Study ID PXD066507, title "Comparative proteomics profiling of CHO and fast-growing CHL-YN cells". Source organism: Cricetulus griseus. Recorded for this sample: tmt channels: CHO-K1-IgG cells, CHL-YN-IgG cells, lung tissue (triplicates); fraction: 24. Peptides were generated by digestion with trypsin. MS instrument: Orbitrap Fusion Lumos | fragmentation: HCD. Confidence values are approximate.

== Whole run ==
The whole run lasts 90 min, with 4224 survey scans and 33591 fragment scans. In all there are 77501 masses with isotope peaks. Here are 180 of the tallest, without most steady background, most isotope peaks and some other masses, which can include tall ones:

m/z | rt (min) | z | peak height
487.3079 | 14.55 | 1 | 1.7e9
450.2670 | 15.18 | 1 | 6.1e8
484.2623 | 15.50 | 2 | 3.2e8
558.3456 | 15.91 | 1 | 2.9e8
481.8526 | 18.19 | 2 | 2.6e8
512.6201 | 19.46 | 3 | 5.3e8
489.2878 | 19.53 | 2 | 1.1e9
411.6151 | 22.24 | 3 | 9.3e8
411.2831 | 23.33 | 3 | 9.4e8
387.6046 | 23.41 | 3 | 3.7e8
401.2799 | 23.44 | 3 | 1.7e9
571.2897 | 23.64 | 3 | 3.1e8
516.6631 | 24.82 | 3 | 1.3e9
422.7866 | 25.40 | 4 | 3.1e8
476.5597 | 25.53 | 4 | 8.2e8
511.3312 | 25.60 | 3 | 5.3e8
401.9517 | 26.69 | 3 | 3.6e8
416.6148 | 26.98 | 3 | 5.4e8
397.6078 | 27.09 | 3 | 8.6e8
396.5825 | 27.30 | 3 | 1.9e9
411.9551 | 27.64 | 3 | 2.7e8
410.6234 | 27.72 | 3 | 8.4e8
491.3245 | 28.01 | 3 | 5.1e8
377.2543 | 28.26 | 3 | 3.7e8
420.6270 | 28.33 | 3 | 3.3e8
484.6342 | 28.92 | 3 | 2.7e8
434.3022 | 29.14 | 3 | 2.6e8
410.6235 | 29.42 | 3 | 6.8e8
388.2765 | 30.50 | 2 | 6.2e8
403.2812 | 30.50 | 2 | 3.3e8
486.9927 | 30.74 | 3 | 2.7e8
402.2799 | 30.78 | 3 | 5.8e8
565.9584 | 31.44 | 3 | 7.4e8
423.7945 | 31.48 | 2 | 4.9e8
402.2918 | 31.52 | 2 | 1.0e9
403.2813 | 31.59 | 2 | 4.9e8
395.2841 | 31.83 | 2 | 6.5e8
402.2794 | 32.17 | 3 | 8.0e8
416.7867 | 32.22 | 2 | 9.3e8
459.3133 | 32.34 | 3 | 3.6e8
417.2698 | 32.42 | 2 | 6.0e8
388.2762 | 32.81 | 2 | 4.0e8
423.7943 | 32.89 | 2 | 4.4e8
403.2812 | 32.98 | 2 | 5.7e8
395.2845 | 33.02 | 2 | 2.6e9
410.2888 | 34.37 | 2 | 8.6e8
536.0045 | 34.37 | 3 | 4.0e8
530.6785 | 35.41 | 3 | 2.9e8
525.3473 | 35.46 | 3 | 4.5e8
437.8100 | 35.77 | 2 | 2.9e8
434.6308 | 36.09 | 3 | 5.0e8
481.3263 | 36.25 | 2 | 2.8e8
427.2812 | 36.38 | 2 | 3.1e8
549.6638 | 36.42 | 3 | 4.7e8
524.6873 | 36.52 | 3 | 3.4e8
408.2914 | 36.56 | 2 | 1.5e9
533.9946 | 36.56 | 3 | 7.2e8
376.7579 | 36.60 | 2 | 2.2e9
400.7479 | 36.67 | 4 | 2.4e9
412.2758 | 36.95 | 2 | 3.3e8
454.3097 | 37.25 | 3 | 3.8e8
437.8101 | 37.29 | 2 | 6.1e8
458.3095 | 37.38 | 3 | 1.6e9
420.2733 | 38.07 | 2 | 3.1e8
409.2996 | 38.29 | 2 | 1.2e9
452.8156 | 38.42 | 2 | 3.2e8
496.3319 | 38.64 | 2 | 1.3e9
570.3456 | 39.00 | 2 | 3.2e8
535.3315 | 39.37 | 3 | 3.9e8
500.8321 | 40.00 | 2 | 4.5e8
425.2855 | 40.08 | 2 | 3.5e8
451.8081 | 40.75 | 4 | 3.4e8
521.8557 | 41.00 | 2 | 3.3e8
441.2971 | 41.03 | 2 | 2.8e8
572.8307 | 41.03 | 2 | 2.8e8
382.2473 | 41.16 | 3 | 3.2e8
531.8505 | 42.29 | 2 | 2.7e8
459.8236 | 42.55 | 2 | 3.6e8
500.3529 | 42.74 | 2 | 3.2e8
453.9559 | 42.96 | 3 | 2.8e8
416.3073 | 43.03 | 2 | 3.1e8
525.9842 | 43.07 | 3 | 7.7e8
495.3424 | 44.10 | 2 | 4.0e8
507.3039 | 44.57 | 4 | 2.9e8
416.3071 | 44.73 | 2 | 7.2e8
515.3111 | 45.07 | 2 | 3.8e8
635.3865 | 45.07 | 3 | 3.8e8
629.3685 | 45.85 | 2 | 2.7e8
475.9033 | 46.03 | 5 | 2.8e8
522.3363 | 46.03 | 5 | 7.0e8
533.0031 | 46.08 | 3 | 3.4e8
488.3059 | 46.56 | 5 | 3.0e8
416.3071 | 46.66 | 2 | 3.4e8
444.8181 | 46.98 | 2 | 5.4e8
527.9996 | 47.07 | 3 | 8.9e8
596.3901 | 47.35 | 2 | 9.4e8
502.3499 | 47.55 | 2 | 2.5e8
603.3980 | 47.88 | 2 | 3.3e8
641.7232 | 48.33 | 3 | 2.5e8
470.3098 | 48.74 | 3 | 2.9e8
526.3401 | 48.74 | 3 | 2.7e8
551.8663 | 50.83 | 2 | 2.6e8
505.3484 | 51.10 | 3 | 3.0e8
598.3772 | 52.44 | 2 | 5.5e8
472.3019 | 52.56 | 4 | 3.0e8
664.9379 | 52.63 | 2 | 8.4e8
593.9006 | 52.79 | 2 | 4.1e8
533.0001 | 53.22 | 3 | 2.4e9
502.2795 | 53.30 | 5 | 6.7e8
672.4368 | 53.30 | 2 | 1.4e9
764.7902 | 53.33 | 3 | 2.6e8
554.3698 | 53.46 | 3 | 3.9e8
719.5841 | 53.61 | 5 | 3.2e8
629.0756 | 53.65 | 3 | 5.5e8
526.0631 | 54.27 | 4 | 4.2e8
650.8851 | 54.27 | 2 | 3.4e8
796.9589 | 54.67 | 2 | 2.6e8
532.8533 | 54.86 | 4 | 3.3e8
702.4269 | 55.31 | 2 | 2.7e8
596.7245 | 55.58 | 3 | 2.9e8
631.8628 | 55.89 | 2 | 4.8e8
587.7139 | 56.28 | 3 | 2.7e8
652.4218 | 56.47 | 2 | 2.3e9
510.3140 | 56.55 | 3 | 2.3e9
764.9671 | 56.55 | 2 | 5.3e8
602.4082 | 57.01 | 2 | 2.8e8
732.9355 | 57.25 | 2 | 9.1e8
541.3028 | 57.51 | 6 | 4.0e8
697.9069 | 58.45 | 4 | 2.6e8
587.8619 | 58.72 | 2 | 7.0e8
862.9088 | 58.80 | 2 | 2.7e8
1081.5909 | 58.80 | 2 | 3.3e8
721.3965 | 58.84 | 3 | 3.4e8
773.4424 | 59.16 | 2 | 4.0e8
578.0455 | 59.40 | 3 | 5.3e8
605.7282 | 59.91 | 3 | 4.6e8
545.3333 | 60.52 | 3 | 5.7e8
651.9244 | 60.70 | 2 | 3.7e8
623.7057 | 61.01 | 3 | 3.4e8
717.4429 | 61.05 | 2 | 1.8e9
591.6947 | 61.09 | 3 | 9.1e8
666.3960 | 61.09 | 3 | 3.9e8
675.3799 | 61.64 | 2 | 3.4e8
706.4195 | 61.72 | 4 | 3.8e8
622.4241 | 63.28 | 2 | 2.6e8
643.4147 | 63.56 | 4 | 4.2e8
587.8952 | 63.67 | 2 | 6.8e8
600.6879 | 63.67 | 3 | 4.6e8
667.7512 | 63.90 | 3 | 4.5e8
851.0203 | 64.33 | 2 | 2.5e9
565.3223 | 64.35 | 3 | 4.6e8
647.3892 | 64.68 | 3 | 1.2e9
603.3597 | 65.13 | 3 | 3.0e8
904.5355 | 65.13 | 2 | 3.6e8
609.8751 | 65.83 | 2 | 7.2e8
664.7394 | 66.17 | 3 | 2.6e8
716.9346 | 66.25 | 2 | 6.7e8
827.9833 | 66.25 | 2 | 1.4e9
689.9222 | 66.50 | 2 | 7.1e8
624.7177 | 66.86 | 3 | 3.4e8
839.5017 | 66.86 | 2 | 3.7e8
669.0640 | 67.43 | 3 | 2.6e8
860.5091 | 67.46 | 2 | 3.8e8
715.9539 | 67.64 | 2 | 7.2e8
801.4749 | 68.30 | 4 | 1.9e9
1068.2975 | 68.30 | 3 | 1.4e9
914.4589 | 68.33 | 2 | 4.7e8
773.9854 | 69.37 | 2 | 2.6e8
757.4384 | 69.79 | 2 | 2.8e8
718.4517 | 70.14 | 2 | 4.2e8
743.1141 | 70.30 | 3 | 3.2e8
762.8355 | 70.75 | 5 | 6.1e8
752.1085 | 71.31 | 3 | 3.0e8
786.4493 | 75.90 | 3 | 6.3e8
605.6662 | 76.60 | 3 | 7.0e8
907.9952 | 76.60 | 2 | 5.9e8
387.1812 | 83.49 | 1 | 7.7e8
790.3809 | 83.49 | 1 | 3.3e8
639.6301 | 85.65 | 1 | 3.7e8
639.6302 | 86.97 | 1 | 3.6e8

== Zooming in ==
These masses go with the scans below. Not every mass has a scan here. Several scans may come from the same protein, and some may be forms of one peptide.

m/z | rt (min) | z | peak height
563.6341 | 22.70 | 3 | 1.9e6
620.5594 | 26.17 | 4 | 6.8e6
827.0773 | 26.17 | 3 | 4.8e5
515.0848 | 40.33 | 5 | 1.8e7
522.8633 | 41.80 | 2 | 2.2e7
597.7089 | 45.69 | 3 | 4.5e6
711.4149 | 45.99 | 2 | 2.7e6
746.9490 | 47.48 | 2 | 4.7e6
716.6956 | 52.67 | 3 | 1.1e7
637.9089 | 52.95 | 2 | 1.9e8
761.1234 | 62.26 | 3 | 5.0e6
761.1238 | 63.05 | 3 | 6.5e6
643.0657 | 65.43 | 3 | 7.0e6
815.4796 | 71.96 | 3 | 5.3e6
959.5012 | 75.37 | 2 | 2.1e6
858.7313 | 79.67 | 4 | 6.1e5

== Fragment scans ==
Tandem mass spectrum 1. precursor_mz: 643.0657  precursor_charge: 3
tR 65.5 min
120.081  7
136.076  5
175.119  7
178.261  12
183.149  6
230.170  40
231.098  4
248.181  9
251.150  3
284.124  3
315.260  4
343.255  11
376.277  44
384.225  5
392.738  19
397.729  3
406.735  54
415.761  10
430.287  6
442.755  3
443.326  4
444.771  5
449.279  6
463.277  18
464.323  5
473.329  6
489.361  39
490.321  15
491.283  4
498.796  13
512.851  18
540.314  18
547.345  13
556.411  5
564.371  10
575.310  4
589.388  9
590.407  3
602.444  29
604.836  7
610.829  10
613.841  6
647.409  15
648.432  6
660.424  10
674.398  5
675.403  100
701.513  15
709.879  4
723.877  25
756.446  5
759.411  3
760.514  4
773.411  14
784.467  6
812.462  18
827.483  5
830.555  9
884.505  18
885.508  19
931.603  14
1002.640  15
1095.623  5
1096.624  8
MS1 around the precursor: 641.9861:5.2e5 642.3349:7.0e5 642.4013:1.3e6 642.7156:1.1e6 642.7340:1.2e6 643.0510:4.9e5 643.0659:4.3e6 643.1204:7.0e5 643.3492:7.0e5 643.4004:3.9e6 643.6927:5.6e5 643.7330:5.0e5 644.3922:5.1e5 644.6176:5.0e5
Assignment: [+229.1629]-LFGQHLATEVILK[+229.1629]
Assignment confidence: 99%
Source protein: Torsin (Tor1b, A0A8C2N1C1)
Assignments: [(120.081, "F immonium"), (230.170, "intact tag"), (231.098, "internal-TE"), (251.150, "internal-HL"), (315.260, "a1"), (343.255, "b1"), (376.277, "y1"), (397.729, "b5-H2O++"), (406.735, "b5++"), (463.277, "b6++"), (489.361, "y2"), (490.321, "b2"), (498.796, "b7++"), (540.314, "b8-H2O++"), (547.345, "b3"), (602.444, "y3"), (604.836, "b9-H2O++"), (613.841, "b9++"), (647.409, "a4"), (675.403, "b4"), (701.513, "y4"), (784.467, "a5"), (812.462, "b5"), (830.555, "y5"), (931.603, "y6"), (1002.640, "y7")]

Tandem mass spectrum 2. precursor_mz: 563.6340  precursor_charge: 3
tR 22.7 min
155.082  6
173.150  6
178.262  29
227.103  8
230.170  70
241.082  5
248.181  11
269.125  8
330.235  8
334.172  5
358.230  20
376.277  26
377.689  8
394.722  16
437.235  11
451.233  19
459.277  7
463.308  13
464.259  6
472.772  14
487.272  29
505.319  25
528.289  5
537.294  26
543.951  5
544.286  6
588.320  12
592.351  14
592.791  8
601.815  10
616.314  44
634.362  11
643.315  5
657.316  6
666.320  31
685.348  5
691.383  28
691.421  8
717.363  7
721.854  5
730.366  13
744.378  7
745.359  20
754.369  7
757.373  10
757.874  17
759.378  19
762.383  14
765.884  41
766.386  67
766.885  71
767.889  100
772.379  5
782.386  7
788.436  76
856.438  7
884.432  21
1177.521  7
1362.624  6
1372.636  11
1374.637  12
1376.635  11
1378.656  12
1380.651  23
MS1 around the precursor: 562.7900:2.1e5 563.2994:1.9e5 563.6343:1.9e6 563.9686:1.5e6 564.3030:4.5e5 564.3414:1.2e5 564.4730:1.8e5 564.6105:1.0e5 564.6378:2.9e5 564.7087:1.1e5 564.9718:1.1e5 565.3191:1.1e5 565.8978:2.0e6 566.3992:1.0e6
Assignment: [+229.1629]-QEEERPGEEK[+229.1629]
Assignment confidence: 99%
Source protein: Pre-mRNA-processing factor 17 (Cdc40, G3GXM5)
Assignments: [(230.170, "intact tag"), (330.235, "a1"), (358.230, "b1"), (376.277, "y1"), (394.722, "y5++"), (451.233, "b5++"), (459.277, "a2"), (464.259, "y6-NH3++"), (472.772, "y6++"), (487.272, "b2"), (505.319, "y2"), (528.289, "y7-H2O++"), (537.294, "y7++"), (588.320, "a3"), (592.791, "b8++"), (601.815, "y8++"), (616.314, "b3"), (634.362, "y3"), (657.316, "b9++"), (691.383, "y4"), (717.363, "a4"), (745.359, "b4"), (788.436, "y5"), (884.432, "b5-NH3")]

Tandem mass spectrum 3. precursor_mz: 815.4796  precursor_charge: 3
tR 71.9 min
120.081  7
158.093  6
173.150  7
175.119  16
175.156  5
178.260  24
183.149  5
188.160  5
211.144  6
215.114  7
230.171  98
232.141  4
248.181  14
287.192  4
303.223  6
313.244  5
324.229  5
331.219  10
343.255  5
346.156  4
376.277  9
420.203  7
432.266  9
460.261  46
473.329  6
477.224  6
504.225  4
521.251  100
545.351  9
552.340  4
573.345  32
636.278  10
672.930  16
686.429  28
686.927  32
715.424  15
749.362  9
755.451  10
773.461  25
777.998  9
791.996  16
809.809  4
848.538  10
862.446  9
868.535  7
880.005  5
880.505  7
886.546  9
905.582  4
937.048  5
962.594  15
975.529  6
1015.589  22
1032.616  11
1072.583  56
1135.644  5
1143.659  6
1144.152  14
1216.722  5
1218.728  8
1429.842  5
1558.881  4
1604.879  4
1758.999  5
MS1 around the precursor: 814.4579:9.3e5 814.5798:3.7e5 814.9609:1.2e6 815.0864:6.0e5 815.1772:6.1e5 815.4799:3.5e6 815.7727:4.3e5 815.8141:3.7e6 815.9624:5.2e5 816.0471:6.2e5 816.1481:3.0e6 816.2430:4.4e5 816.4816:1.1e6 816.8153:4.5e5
Assignment: [+229.1629]-TEILSLEK[+229.1629]PLLLDTGMGR
Assignment confidence: 99%
Source protein: NIF3-like protein 1 (Nif3l1, G3HUK8)
Assignments: [(158.093, "y1-NH3"), (175.119, "y1"), (183.149, "internal-PL-CO"), (211.144, "internal-PL"), (215.114, "y2-NH3"), (230.171, "intact tag"), (232.141, "y2"), (303.223, "a1"), (324.229, "internal-PLL"), (331.219, "b1"), (346.156, "y3-NH3"), (420.203, "y4"), (432.266, "a2"), (460.261, "b2"), (504.225, "y5-NH3"), (521.251, "y5"), (545.351, "a3"), (552.340, "internal-PLLLD"), (573.345, "b3"), (636.278, "y6"), (686.429, "b4"), (686.927, "b8++"), (715.424, "y11++"), (749.362, "y7"), (755.451, "b5-H2O"), (773.461, "b5"), (791.996, "b10++"), (809.809, "parent-NH3+++"), (848.538, "b11++"), (862.446, "y8"), (868.535, "b6-H2O"), (880.005, "y14++"), (880.505, "y14++ M+1"), (886.546, "b6"), (962.594, "b13++"), (975.529, "y9"), (1015.589, "b7"), (1032.616, "b15-H2O++"), (1072.583, "y10"), (1429.842, "y11"), (1558.881, "y12"), (1758.999, "y14")]

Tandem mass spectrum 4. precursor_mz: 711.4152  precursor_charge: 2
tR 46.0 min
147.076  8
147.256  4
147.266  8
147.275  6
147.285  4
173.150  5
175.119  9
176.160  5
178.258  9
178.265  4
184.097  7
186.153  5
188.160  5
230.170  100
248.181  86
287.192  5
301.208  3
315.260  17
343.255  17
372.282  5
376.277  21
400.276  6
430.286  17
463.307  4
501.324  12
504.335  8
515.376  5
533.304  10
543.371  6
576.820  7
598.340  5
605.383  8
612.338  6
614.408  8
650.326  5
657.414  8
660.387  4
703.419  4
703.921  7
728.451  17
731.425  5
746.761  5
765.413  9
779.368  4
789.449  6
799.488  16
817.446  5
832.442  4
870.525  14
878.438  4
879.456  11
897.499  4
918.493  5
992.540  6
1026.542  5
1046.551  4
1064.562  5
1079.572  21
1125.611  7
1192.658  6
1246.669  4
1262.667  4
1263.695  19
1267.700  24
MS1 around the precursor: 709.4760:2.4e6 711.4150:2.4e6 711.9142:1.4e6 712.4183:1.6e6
Assignment: [+229.1629]-ISLNC[+57.0215]TQK[+229.1629]
Assignment confidence: 99%
Source protein: NIF3-like protein 1 (Nif3l1, G3HUK8)
Assignments: [(230.170, "intact tag"), (315.260, "a1"), (343.255, "b1"), (376.277, "y1"), (430.286, "b2"), (504.335, "y2"), (515.376, "a3"), (543.371, "b3"), (605.383, "y3"), (657.414, "b4"), (765.413, "y4"), (789.449, "a5"), (817.446, "b5"), (879.456, "y5"), (918.493, "b6"), (992.540, "y6"), (1046.551, "b7"), (1079.572, "y7")]

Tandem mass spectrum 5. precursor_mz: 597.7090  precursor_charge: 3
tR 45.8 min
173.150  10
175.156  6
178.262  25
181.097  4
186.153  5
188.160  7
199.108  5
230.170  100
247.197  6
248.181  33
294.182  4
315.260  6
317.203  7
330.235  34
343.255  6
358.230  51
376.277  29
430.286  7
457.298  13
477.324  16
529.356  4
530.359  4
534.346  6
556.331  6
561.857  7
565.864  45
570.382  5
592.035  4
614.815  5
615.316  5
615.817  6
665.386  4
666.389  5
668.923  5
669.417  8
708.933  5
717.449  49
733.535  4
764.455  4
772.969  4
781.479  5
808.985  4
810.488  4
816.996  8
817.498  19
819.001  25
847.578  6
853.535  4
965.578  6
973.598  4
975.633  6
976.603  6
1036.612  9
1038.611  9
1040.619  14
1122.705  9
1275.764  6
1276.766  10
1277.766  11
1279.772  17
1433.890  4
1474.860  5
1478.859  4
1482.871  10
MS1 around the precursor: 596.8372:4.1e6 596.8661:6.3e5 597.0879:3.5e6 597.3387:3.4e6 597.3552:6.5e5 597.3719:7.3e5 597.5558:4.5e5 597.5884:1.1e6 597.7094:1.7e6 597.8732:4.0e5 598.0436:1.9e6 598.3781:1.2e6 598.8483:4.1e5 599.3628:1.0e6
Assignment: [+229.1629]-QPTIFQNK[+229.1629]K[+229.1629]
Assignment confidence: 99%
Source protein: Small ribosomal subunit protein uS17 (Rps11, G3I004)
Assignments: [(230.170, "intact tag"), (330.235, "a1"), (358.230, "b1"), (376.277, "y1"), (556.331, "b3"), (561.857, "y5++"), (592.035, "parent-NH3+++"), (668.923, "y7++"), (669.417, "b4"), (708.933, "y8-NH3++"), (717.449, "y8++"), (733.535, "y2"), (847.578, "y3"), (975.633, "y4"), (1122.705, "y5"), (1433.890, "y8")]

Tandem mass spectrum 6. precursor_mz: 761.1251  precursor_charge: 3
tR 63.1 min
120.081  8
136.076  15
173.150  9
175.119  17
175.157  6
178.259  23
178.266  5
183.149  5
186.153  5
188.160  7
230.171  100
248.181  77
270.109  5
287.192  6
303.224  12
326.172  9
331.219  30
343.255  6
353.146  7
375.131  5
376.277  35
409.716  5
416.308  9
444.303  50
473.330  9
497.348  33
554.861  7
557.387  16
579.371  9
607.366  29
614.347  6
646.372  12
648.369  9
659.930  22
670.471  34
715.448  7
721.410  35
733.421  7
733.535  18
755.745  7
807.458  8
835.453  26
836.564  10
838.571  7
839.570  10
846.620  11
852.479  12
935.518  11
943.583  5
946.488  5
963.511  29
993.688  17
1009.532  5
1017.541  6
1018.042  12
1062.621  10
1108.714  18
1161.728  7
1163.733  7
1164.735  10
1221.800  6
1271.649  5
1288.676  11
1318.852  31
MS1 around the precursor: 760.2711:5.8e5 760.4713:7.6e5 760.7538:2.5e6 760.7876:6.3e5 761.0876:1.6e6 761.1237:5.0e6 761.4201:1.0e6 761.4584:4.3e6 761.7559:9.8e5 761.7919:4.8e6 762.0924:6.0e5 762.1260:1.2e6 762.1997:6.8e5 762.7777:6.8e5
Assignment: [+229.1629]-TLYNNQPIDFLK[+229.1629]K[+229.1629]
Assignment confidence: 99%
Source protein: Bleomycin hydrolase (A0A8C2LWQ4)
Assignments: [(120.081, "F immonium"), (136.076, "Y immonium"), (230.171, "intact tag"), (303.224, "a1"), (326.172, "internal-PID"), (331.219, "b1"), (376.277, "y1"), (416.308, "a2"), (444.303, "b2"), (497.348, "y4++"), (554.861, "y5++"), (579.371, "a3"), (607.366, "b3"), (659.930, "y7++"), (715.448, "y8-NH3++"), (721.410, "b4"), (733.535, "y2"), (807.458, "a5"), (835.453, "b5"), (846.620, "y3"), (935.518, "a6"), (943.583, "internal-PIDFLK[+229.1629]"), (946.488, "b6-NH3"), (963.511, "b6"), (993.688, "y4"), (1108.714, "y5"), (1221.800, "y6"), (1271.649, "b9-NH3"), (1288.676, "b9"), (1318.852, "y7")]

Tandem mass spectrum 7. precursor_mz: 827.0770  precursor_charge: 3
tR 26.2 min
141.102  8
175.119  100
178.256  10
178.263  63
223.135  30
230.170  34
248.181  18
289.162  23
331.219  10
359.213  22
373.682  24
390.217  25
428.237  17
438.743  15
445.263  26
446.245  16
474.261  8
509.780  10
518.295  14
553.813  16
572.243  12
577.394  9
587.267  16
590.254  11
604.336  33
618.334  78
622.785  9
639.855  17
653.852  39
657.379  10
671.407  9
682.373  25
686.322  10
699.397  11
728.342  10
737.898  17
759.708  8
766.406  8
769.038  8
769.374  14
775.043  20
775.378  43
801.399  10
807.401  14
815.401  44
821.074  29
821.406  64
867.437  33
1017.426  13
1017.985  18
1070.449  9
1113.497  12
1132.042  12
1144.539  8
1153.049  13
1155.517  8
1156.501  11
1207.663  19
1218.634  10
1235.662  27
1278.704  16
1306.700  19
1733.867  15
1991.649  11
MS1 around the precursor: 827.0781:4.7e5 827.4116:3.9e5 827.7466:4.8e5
Assignment: [+229.1629]-ESPRPPAAAEAPAGSDGEDGGRR
Assignment confidence: 99%
Source protein: LOW QUALITY PROTEIN: la-related protein 1 isoform X2 (Larp1, A0A8C2MEK4)
Assignments: [(175.119, "y1"), (223.135, "y4++"), (230.170, "intact tag"), (331.219, "y2"), (359.213, "b1"), (373.682, "y7++"), (390.217, "b5-NH3++"), (428.237, "b2-H2O"), (438.743, "b6-NH3++"), (445.263, "y4"), (446.245, "b2"), (474.261, "b7-NH3++"), (509.780, "b8-NH3++"), (518.295, "b8++"), (553.813, "b9++"), (587.267, "y12++"), (618.334, "b10++"), (622.785, "y13++"), (653.852, "b11++"), (671.407, "a4"), (682.373, "b4-NH3"), (699.397, "b4"), (728.342, "y7-H2O"), (737.898, "b13++"), (766.406, "b14++"), (821.074, "parent-H2O+++"), (821.406, "parent-NH3+++"), (867.437, "b16++"), (1017.985, "b19++"), (1144.539, "b22-NH3++"), (1153.049, "b22++"), (1155.517, "y12-H2O"), (1156.501, "y12-NH3"), (1207.663, "a10"), (1218.634, "b10-NH3"), (1235.662, "b10"), (1278.704, "a11"), (1306.700, "b11"), (1733.867, "b16")]

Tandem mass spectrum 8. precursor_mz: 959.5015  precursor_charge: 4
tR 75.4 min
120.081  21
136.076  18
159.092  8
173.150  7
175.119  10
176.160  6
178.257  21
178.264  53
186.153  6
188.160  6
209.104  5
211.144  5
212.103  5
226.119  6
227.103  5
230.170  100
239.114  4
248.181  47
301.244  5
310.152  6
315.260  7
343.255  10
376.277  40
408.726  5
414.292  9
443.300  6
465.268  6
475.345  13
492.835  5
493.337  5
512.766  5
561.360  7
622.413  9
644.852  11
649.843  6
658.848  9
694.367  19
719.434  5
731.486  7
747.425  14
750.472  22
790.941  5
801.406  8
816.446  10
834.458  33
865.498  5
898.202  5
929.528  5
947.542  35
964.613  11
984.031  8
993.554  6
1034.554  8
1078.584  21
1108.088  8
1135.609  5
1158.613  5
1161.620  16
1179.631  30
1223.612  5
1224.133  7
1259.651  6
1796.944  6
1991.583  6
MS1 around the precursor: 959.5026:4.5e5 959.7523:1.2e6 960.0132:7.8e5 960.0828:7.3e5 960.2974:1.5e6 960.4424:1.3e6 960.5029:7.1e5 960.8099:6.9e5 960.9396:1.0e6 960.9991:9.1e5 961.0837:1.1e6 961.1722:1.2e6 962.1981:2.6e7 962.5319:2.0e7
Assignment: [+229.1629]-LAFGESLMTHAMTFTAVSEK[+229.1629]DDQDGAFVK[+229.1629] selected as M+1
Assignment confidence: 99%
Source protein: Bleomycin hydrolase (A0A8C2LWQ4)
Assignments: [(120.081, "F immonium"), (209.104, "internal-HA"), (230.170, "intact tag"), (239.114, "internal-TH"), (310.152, "internal-THA"), (315.260, "a1"), (343.255, "b1"), (376.277, "y1"), (414.292, "b2"), (475.345, "y2"), (561.360, "b3"), (622.413, "y3"), (649.843, "b10-H2O++"), (658.848, "b10++"), (694.367, "b11++"), (719.434, "a5"), (747.425, "b5"), (750.472, "y5"), (790.941, "y10++"), (801.406, "b13-H2O++"), (816.446, "b6-H2O"), (834.458, "b6"), (865.498, "y6"), (929.528, "b7-H2O"), (947.542, "b7"), (984.031, "y14++"), (993.554, "y7"), (1034.554, "y15++"), (1078.584, "b8"), (1108.088, "y16++"), (1158.613, "y17++"), (1161.620, "b9-H2O"), (1179.631, "b9"), (1223.612, "y9"), (1224.133, "y18++"), (1259.651, "y19++"), (1796.944, "y12")]

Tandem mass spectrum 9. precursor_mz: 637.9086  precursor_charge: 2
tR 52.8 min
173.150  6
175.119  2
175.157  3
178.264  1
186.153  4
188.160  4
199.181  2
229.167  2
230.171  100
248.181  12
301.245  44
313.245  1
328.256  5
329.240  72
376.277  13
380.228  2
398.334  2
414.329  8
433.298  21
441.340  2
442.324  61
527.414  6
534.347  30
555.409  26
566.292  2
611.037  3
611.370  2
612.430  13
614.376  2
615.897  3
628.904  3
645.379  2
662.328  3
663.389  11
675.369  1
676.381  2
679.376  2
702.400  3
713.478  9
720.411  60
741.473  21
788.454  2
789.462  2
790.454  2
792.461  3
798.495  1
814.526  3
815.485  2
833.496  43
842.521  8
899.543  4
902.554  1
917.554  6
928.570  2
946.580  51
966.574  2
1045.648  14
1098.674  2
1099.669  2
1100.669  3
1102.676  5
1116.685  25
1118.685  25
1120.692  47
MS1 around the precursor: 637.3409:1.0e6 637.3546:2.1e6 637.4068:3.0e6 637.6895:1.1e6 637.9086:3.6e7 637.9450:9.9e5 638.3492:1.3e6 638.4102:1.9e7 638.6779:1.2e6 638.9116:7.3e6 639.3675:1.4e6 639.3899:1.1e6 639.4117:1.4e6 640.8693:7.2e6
Assignment: [+229.1629]-VLLGETGK[+229.1629]
Assignment confidence: 99%
Source protein: Small ribosomal subunit protein uS17 (Rps11, G3I004)
Assignments: [(230.171, "intact tag"), (301.245, "a1"), (329.240, "b1"), (376.277, "y1"), (414.329, "a2"), (433.298, "y2"), (442.324, "b2"), (527.414, "a3"), (534.347, "y3"), (555.409, "b3"), (612.430, "b4"), (628.904, "parent-H2O++"), (645.379, "y4-H2O"), (663.389, "y4"), (702.400, "y5-H2O"), (713.478, "a5"), (720.411, "y5"), (741.473, "b5"), (814.526, "a6"), (815.485, "y6-H2O"), (833.496, "y6"), (842.521, "b6"), (899.543, "b7"), (928.570, "y7-H2O"), (946.580, "y7")]

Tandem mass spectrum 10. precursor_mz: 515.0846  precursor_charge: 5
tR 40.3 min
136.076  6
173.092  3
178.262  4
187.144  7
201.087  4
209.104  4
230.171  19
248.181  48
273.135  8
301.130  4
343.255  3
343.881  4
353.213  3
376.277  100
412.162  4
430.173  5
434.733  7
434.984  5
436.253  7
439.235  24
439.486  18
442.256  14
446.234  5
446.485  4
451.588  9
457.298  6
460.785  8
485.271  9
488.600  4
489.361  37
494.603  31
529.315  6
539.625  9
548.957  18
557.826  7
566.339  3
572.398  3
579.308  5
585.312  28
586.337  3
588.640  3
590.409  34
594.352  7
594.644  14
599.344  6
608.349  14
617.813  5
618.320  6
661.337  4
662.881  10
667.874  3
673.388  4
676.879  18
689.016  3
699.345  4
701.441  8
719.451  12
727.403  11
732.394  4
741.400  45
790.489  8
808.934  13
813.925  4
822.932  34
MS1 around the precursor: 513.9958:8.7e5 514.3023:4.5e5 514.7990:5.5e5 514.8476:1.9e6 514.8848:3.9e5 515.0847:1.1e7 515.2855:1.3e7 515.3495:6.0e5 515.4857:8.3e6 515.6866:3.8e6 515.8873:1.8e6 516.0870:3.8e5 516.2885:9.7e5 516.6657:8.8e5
Assignment: no peptide assigned

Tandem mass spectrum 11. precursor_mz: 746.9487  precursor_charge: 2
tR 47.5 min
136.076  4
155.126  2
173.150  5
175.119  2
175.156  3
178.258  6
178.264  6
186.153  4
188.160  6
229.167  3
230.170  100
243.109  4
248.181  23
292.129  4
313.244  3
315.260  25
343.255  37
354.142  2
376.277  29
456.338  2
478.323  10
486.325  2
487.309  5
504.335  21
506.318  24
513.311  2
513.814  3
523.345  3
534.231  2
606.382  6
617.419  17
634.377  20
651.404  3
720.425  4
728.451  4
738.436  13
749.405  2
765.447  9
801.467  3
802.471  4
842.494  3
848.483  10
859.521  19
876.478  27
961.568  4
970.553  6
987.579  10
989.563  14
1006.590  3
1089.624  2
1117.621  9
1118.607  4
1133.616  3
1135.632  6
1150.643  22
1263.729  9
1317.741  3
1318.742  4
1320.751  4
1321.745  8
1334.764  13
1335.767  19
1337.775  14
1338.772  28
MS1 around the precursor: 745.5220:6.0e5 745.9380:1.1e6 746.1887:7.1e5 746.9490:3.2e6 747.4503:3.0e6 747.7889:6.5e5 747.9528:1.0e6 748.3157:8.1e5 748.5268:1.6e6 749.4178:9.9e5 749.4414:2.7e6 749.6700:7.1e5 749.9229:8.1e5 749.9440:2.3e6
Assignment: [+229.1629]-LYQNQLQK[+229.1629]
Assignment confidence: 99%
Source protein: Torsin (Tor1b, A0A8C2N1C1)
Assignments: [(136.076, "Y immonium"), (230.170, "intact tag"), (243.109, "internal-QN"), (292.129, "internal-YQ"), (315.260, "a1"), (343.255, "b1"), (376.277, "y1"), (478.323, "a2"), (486.325, "y2-H2O"), (487.309, "y2-NH3"), (504.335, "y2"), (506.318, "b2"), (534.231, "internal-YQNQ"), (606.382, "a3"), (617.419, "y3"), (634.377, "b3"), (728.451, "y4-NH3"), (738.436, "parent-NH3++"), (842.494, "y5-NH3"), (848.483, "a5"), (859.521, "y5"), (876.478, "b5"), (961.568, "a6"), (970.553, "y6-NH3"), (987.579, "y6"), (989.563, "b6"), (1089.624, "a7"), (1117.621, "b7"), (1133.616, "y7-NH3"), (1150.643, "y7")]

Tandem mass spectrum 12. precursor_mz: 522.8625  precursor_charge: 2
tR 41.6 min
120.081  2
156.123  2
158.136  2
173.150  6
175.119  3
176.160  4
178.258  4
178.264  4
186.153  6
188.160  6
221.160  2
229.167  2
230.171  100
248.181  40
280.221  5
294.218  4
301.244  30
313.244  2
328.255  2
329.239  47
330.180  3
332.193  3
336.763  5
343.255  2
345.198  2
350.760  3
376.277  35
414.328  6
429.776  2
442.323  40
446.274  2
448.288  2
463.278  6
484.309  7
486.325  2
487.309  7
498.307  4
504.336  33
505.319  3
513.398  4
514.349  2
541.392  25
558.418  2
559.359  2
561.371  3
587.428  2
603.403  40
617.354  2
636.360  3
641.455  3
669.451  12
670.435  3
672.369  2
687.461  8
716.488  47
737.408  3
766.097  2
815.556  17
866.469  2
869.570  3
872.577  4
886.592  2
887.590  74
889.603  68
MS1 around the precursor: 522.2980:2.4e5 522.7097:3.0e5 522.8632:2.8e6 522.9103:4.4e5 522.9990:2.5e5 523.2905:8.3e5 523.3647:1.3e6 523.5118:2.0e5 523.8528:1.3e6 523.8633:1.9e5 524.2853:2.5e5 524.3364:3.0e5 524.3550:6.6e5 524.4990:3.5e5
Assignment: none found

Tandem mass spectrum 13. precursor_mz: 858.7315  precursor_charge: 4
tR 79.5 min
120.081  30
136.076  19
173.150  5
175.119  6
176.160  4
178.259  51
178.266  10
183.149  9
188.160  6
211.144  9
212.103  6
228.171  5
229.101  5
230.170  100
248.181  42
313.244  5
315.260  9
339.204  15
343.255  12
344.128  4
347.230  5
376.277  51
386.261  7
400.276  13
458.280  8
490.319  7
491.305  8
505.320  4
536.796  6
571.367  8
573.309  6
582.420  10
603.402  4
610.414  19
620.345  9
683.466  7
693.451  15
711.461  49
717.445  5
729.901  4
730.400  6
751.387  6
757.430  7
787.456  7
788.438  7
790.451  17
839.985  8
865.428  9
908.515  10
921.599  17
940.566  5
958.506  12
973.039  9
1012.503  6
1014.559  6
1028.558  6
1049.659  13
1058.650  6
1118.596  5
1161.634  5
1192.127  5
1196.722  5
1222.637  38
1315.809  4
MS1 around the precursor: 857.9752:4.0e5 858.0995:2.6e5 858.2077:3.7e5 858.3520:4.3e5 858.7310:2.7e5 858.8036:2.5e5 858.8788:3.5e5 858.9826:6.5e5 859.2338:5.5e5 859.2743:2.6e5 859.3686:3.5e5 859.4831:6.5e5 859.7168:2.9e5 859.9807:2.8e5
Assignment: [+229.1629]-IGPITPLQFYQEHVK[+229.1629]PLFNMEDK[+229.1629]
Assignment confidence: 99%
Source protein: Bleomycin hydrolase (A0A8C2LWQ4)
Assignments: [(120.081, "F immonium"), (136.076, "Y immonium"), (183.149, "internal-PI-CO"), (211.144, "internal-PI"), (230.170, "intact tag"), (315.260, "a1"), (339.204, "internal-PLQ"), (343.255, "b1"), (376.277, "y1"), (400.276, "b2"), (491.305, "y2"), (582.420, "a4"), (610.414, "b4"), (620.345, "y3"), (683.466, "a5"), (693.451, "b5-H2O"), (711.461, "b5"), (751.387, "y4"), (790.451, "y9++"), (839.985, "y10++"), (865.428, "y5"), (908.515, "y11++"), (921.599, "b7"), (973.039, "y12++"), (1012.503, "y6"), (1028.558, "y13-NH3++"), (1049.659, "b8"), (1118.596, "y14++"), (1192.127, "y15++"), (1196.722, "b9"), (1222.637, "y8")]

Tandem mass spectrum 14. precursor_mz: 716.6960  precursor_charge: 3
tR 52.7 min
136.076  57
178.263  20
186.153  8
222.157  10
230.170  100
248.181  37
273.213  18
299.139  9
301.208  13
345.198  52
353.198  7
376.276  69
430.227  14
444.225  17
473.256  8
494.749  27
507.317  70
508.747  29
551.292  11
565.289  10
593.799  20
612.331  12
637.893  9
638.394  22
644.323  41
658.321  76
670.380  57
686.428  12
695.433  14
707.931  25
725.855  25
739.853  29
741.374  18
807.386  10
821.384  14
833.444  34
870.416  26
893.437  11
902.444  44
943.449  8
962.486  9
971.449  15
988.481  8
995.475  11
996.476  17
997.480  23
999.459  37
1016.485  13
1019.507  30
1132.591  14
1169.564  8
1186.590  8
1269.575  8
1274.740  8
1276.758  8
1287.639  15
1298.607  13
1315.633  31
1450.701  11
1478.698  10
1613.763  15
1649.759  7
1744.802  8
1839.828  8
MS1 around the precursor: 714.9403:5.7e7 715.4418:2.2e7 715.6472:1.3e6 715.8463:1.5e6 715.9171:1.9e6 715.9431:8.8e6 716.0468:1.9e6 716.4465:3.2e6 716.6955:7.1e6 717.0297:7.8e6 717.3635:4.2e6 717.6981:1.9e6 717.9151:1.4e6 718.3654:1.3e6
Assignment: [+229.1629]-DQREEELGEYYMK[+229.1629]
Assignment confidence: 99%
Source protein: Transcription elongation factor SPT5 (Supt5h, A0A9J7GLD6)
Assignments: [(136.076, "Y immonium"), (230.170, "intact tag"), (345.198, "b1"), (376.276, "y1"), (444.225, "b5++"), (473.256, "b2"), (507.317, "y2"), (508.747, "b6++"), (565.289, "b7++"), (593.799, "b8++"), (612.331, "b3-NH3"), (658.321, "b9++"), (670.380, "y3"), (739.853, "b10++"), (741.374, "b4-NH3"), (821.384, "b11++"), (833.444, "y4"), (870.416, "b5-NH3"), (893.437, "y12-H2O++"), (902.444, "y12++"), (962.486, "y5"), (999.459, "b6-NH3"), (1016.485, "b6"), (1019.507, "y6"), (1132.591, "y7"), (1169.564, "b8-NH3"), (1186.590, "b8"), (1287.639, "a9"), (1298.607, "b9-NH3"), (1315.633, "b9"), (1450.701, "a10"), (1478.698, "b10")]

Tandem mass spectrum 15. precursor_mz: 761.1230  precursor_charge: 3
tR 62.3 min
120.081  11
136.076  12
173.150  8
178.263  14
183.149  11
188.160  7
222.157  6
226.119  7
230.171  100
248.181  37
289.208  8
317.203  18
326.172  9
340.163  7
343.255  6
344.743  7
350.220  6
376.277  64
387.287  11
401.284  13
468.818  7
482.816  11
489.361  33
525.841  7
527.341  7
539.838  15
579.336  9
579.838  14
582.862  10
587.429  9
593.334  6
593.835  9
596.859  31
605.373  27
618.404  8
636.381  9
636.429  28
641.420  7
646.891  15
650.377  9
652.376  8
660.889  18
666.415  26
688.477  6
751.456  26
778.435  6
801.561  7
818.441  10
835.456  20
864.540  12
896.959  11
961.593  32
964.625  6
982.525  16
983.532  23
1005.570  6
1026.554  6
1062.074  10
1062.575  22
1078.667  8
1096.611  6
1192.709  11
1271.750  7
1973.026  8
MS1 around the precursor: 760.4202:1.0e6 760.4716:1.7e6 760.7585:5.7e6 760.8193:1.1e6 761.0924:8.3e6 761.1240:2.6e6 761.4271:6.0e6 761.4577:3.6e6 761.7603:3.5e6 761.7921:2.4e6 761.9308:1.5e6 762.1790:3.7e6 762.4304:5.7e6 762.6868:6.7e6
Assignment: [+229.1629]-K[+229.1629]TLYNNQPIDFLK[+229.1629]
Assignment confidence: 99%
Source protein: Bleomycin hydrolase (A0A8C2LWQ4)
Assignments: [(120.081, "F immonium"), (136.076, "Y immonium"), (226.119, "internal-QP"), (230.171, "intact tag"), (326.172, "internal-PID"), (340.163, "internal-NQP"), (344.743, "b2++"), (376.277, "y1"), (401.284, "b3++"), (482.816, "b4++"), (489.361, "y2"), (539.838, "b5++"), (587.429, "b1"), (593.835, "y8-NH3++"), (596.859, "b6++"), (636.429, "y3"), (652.376, "b7-NH3++"), (660.889, "b7++"), (688.477, "b2"), (751.456, "y4"), (801.561, "b3"), (864.540, "y5"), (961.593, "y6"), (964.625, "b4"), (1078.667, "b5"), (1192.709, "b6")]

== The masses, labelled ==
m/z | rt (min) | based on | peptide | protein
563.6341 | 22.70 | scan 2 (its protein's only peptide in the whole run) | [+229.1629]-QEEERPGEEK[+229.1629] | Cdc40 (rests on one peptide)
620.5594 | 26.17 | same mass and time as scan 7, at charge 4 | [+229.1629]-ESPRPPAAAEAPAGSDGEDGGRR | Larp1
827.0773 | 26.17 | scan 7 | [+229.1629]-ESPRPPAAAEAPAGSDGEDGGRR | Larp1
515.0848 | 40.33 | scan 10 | unlabelled | -
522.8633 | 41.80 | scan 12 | unlabelled | -
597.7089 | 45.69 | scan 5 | [+229.1629]-QPTIFQNK[+229.1629]K[+229.1629] | Rps11
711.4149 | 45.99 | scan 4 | [+229.1629]-ISLNC[+57.0215]TQK[+229.1629] | Nif3l1
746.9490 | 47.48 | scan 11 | [+229.1629]-LYQNQLQK[+229.1629] | Tor1b
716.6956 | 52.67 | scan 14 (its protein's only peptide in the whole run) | [+229.1629]-DQREEELGEYYMK[+229.1629] | Supt5h (rests on one peptide)
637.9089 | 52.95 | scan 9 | [+229.1629]-VLLGETGK[+229.1629] | Rps11
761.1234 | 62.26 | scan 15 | [+229.1629]-K[+229.1629]TLYNNQPIDFLK[+229.1629] | Bleomycin hydrolase (A0A8C2LWQ4)
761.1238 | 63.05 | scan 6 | [+229.1629]-TLYNNQPIDFLK[+229.1629]K[+229.1629] | Bleomycin hydrolase (A0A8C2LWQ4)
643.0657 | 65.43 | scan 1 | [+229.1629]-LFGQHLATEVILK[+229.1629] | Tor1b
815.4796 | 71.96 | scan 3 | [+229.1629]-TEILSLEK[+229.1629]PLLLDTGMGR | Nif3l1
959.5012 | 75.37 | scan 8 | [+229.1629]-LAFGESLMTHAMTFTAVSEK[+229.1629]DDQDGAFVK[+229.1629] selected as M+1 | Bleomycin hydrolase (A0A8C2LWQ4)
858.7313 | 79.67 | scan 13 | [+229.1629]-IGPITPLQFYQEHVK[+229.1629]PLFNMEDK[+229.1629] | Bleomycin hydrolase (A0A8C2LWQ4)

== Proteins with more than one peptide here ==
- Scans 1 and 11: 2 peptides of Torsin (Tor1b, A0A8C2N1C1). These scans cover residues 73-85 and 150-157 of its 333 residues.
- Scans 3 and 4: 2 peptides of NIF3-like protein 1 (Nif3l1, G3HUK8). These scans cover residues 238-245 and 264-281 of its 406 residues.
- Scans 5 and 9: 2 peptides of Small ribosomal subunit protein uS17 (Rps11, G3I004). These scans cover residues 13-21 and 23-30 of its 158 residues.
- Scans 6, 8, 13 and 15: 4 peptides of Bleomycin hydrolase (A0A8C2LWQ4). These scans cover residues 245-267, 297-310 and 363-391 of its 458 residues.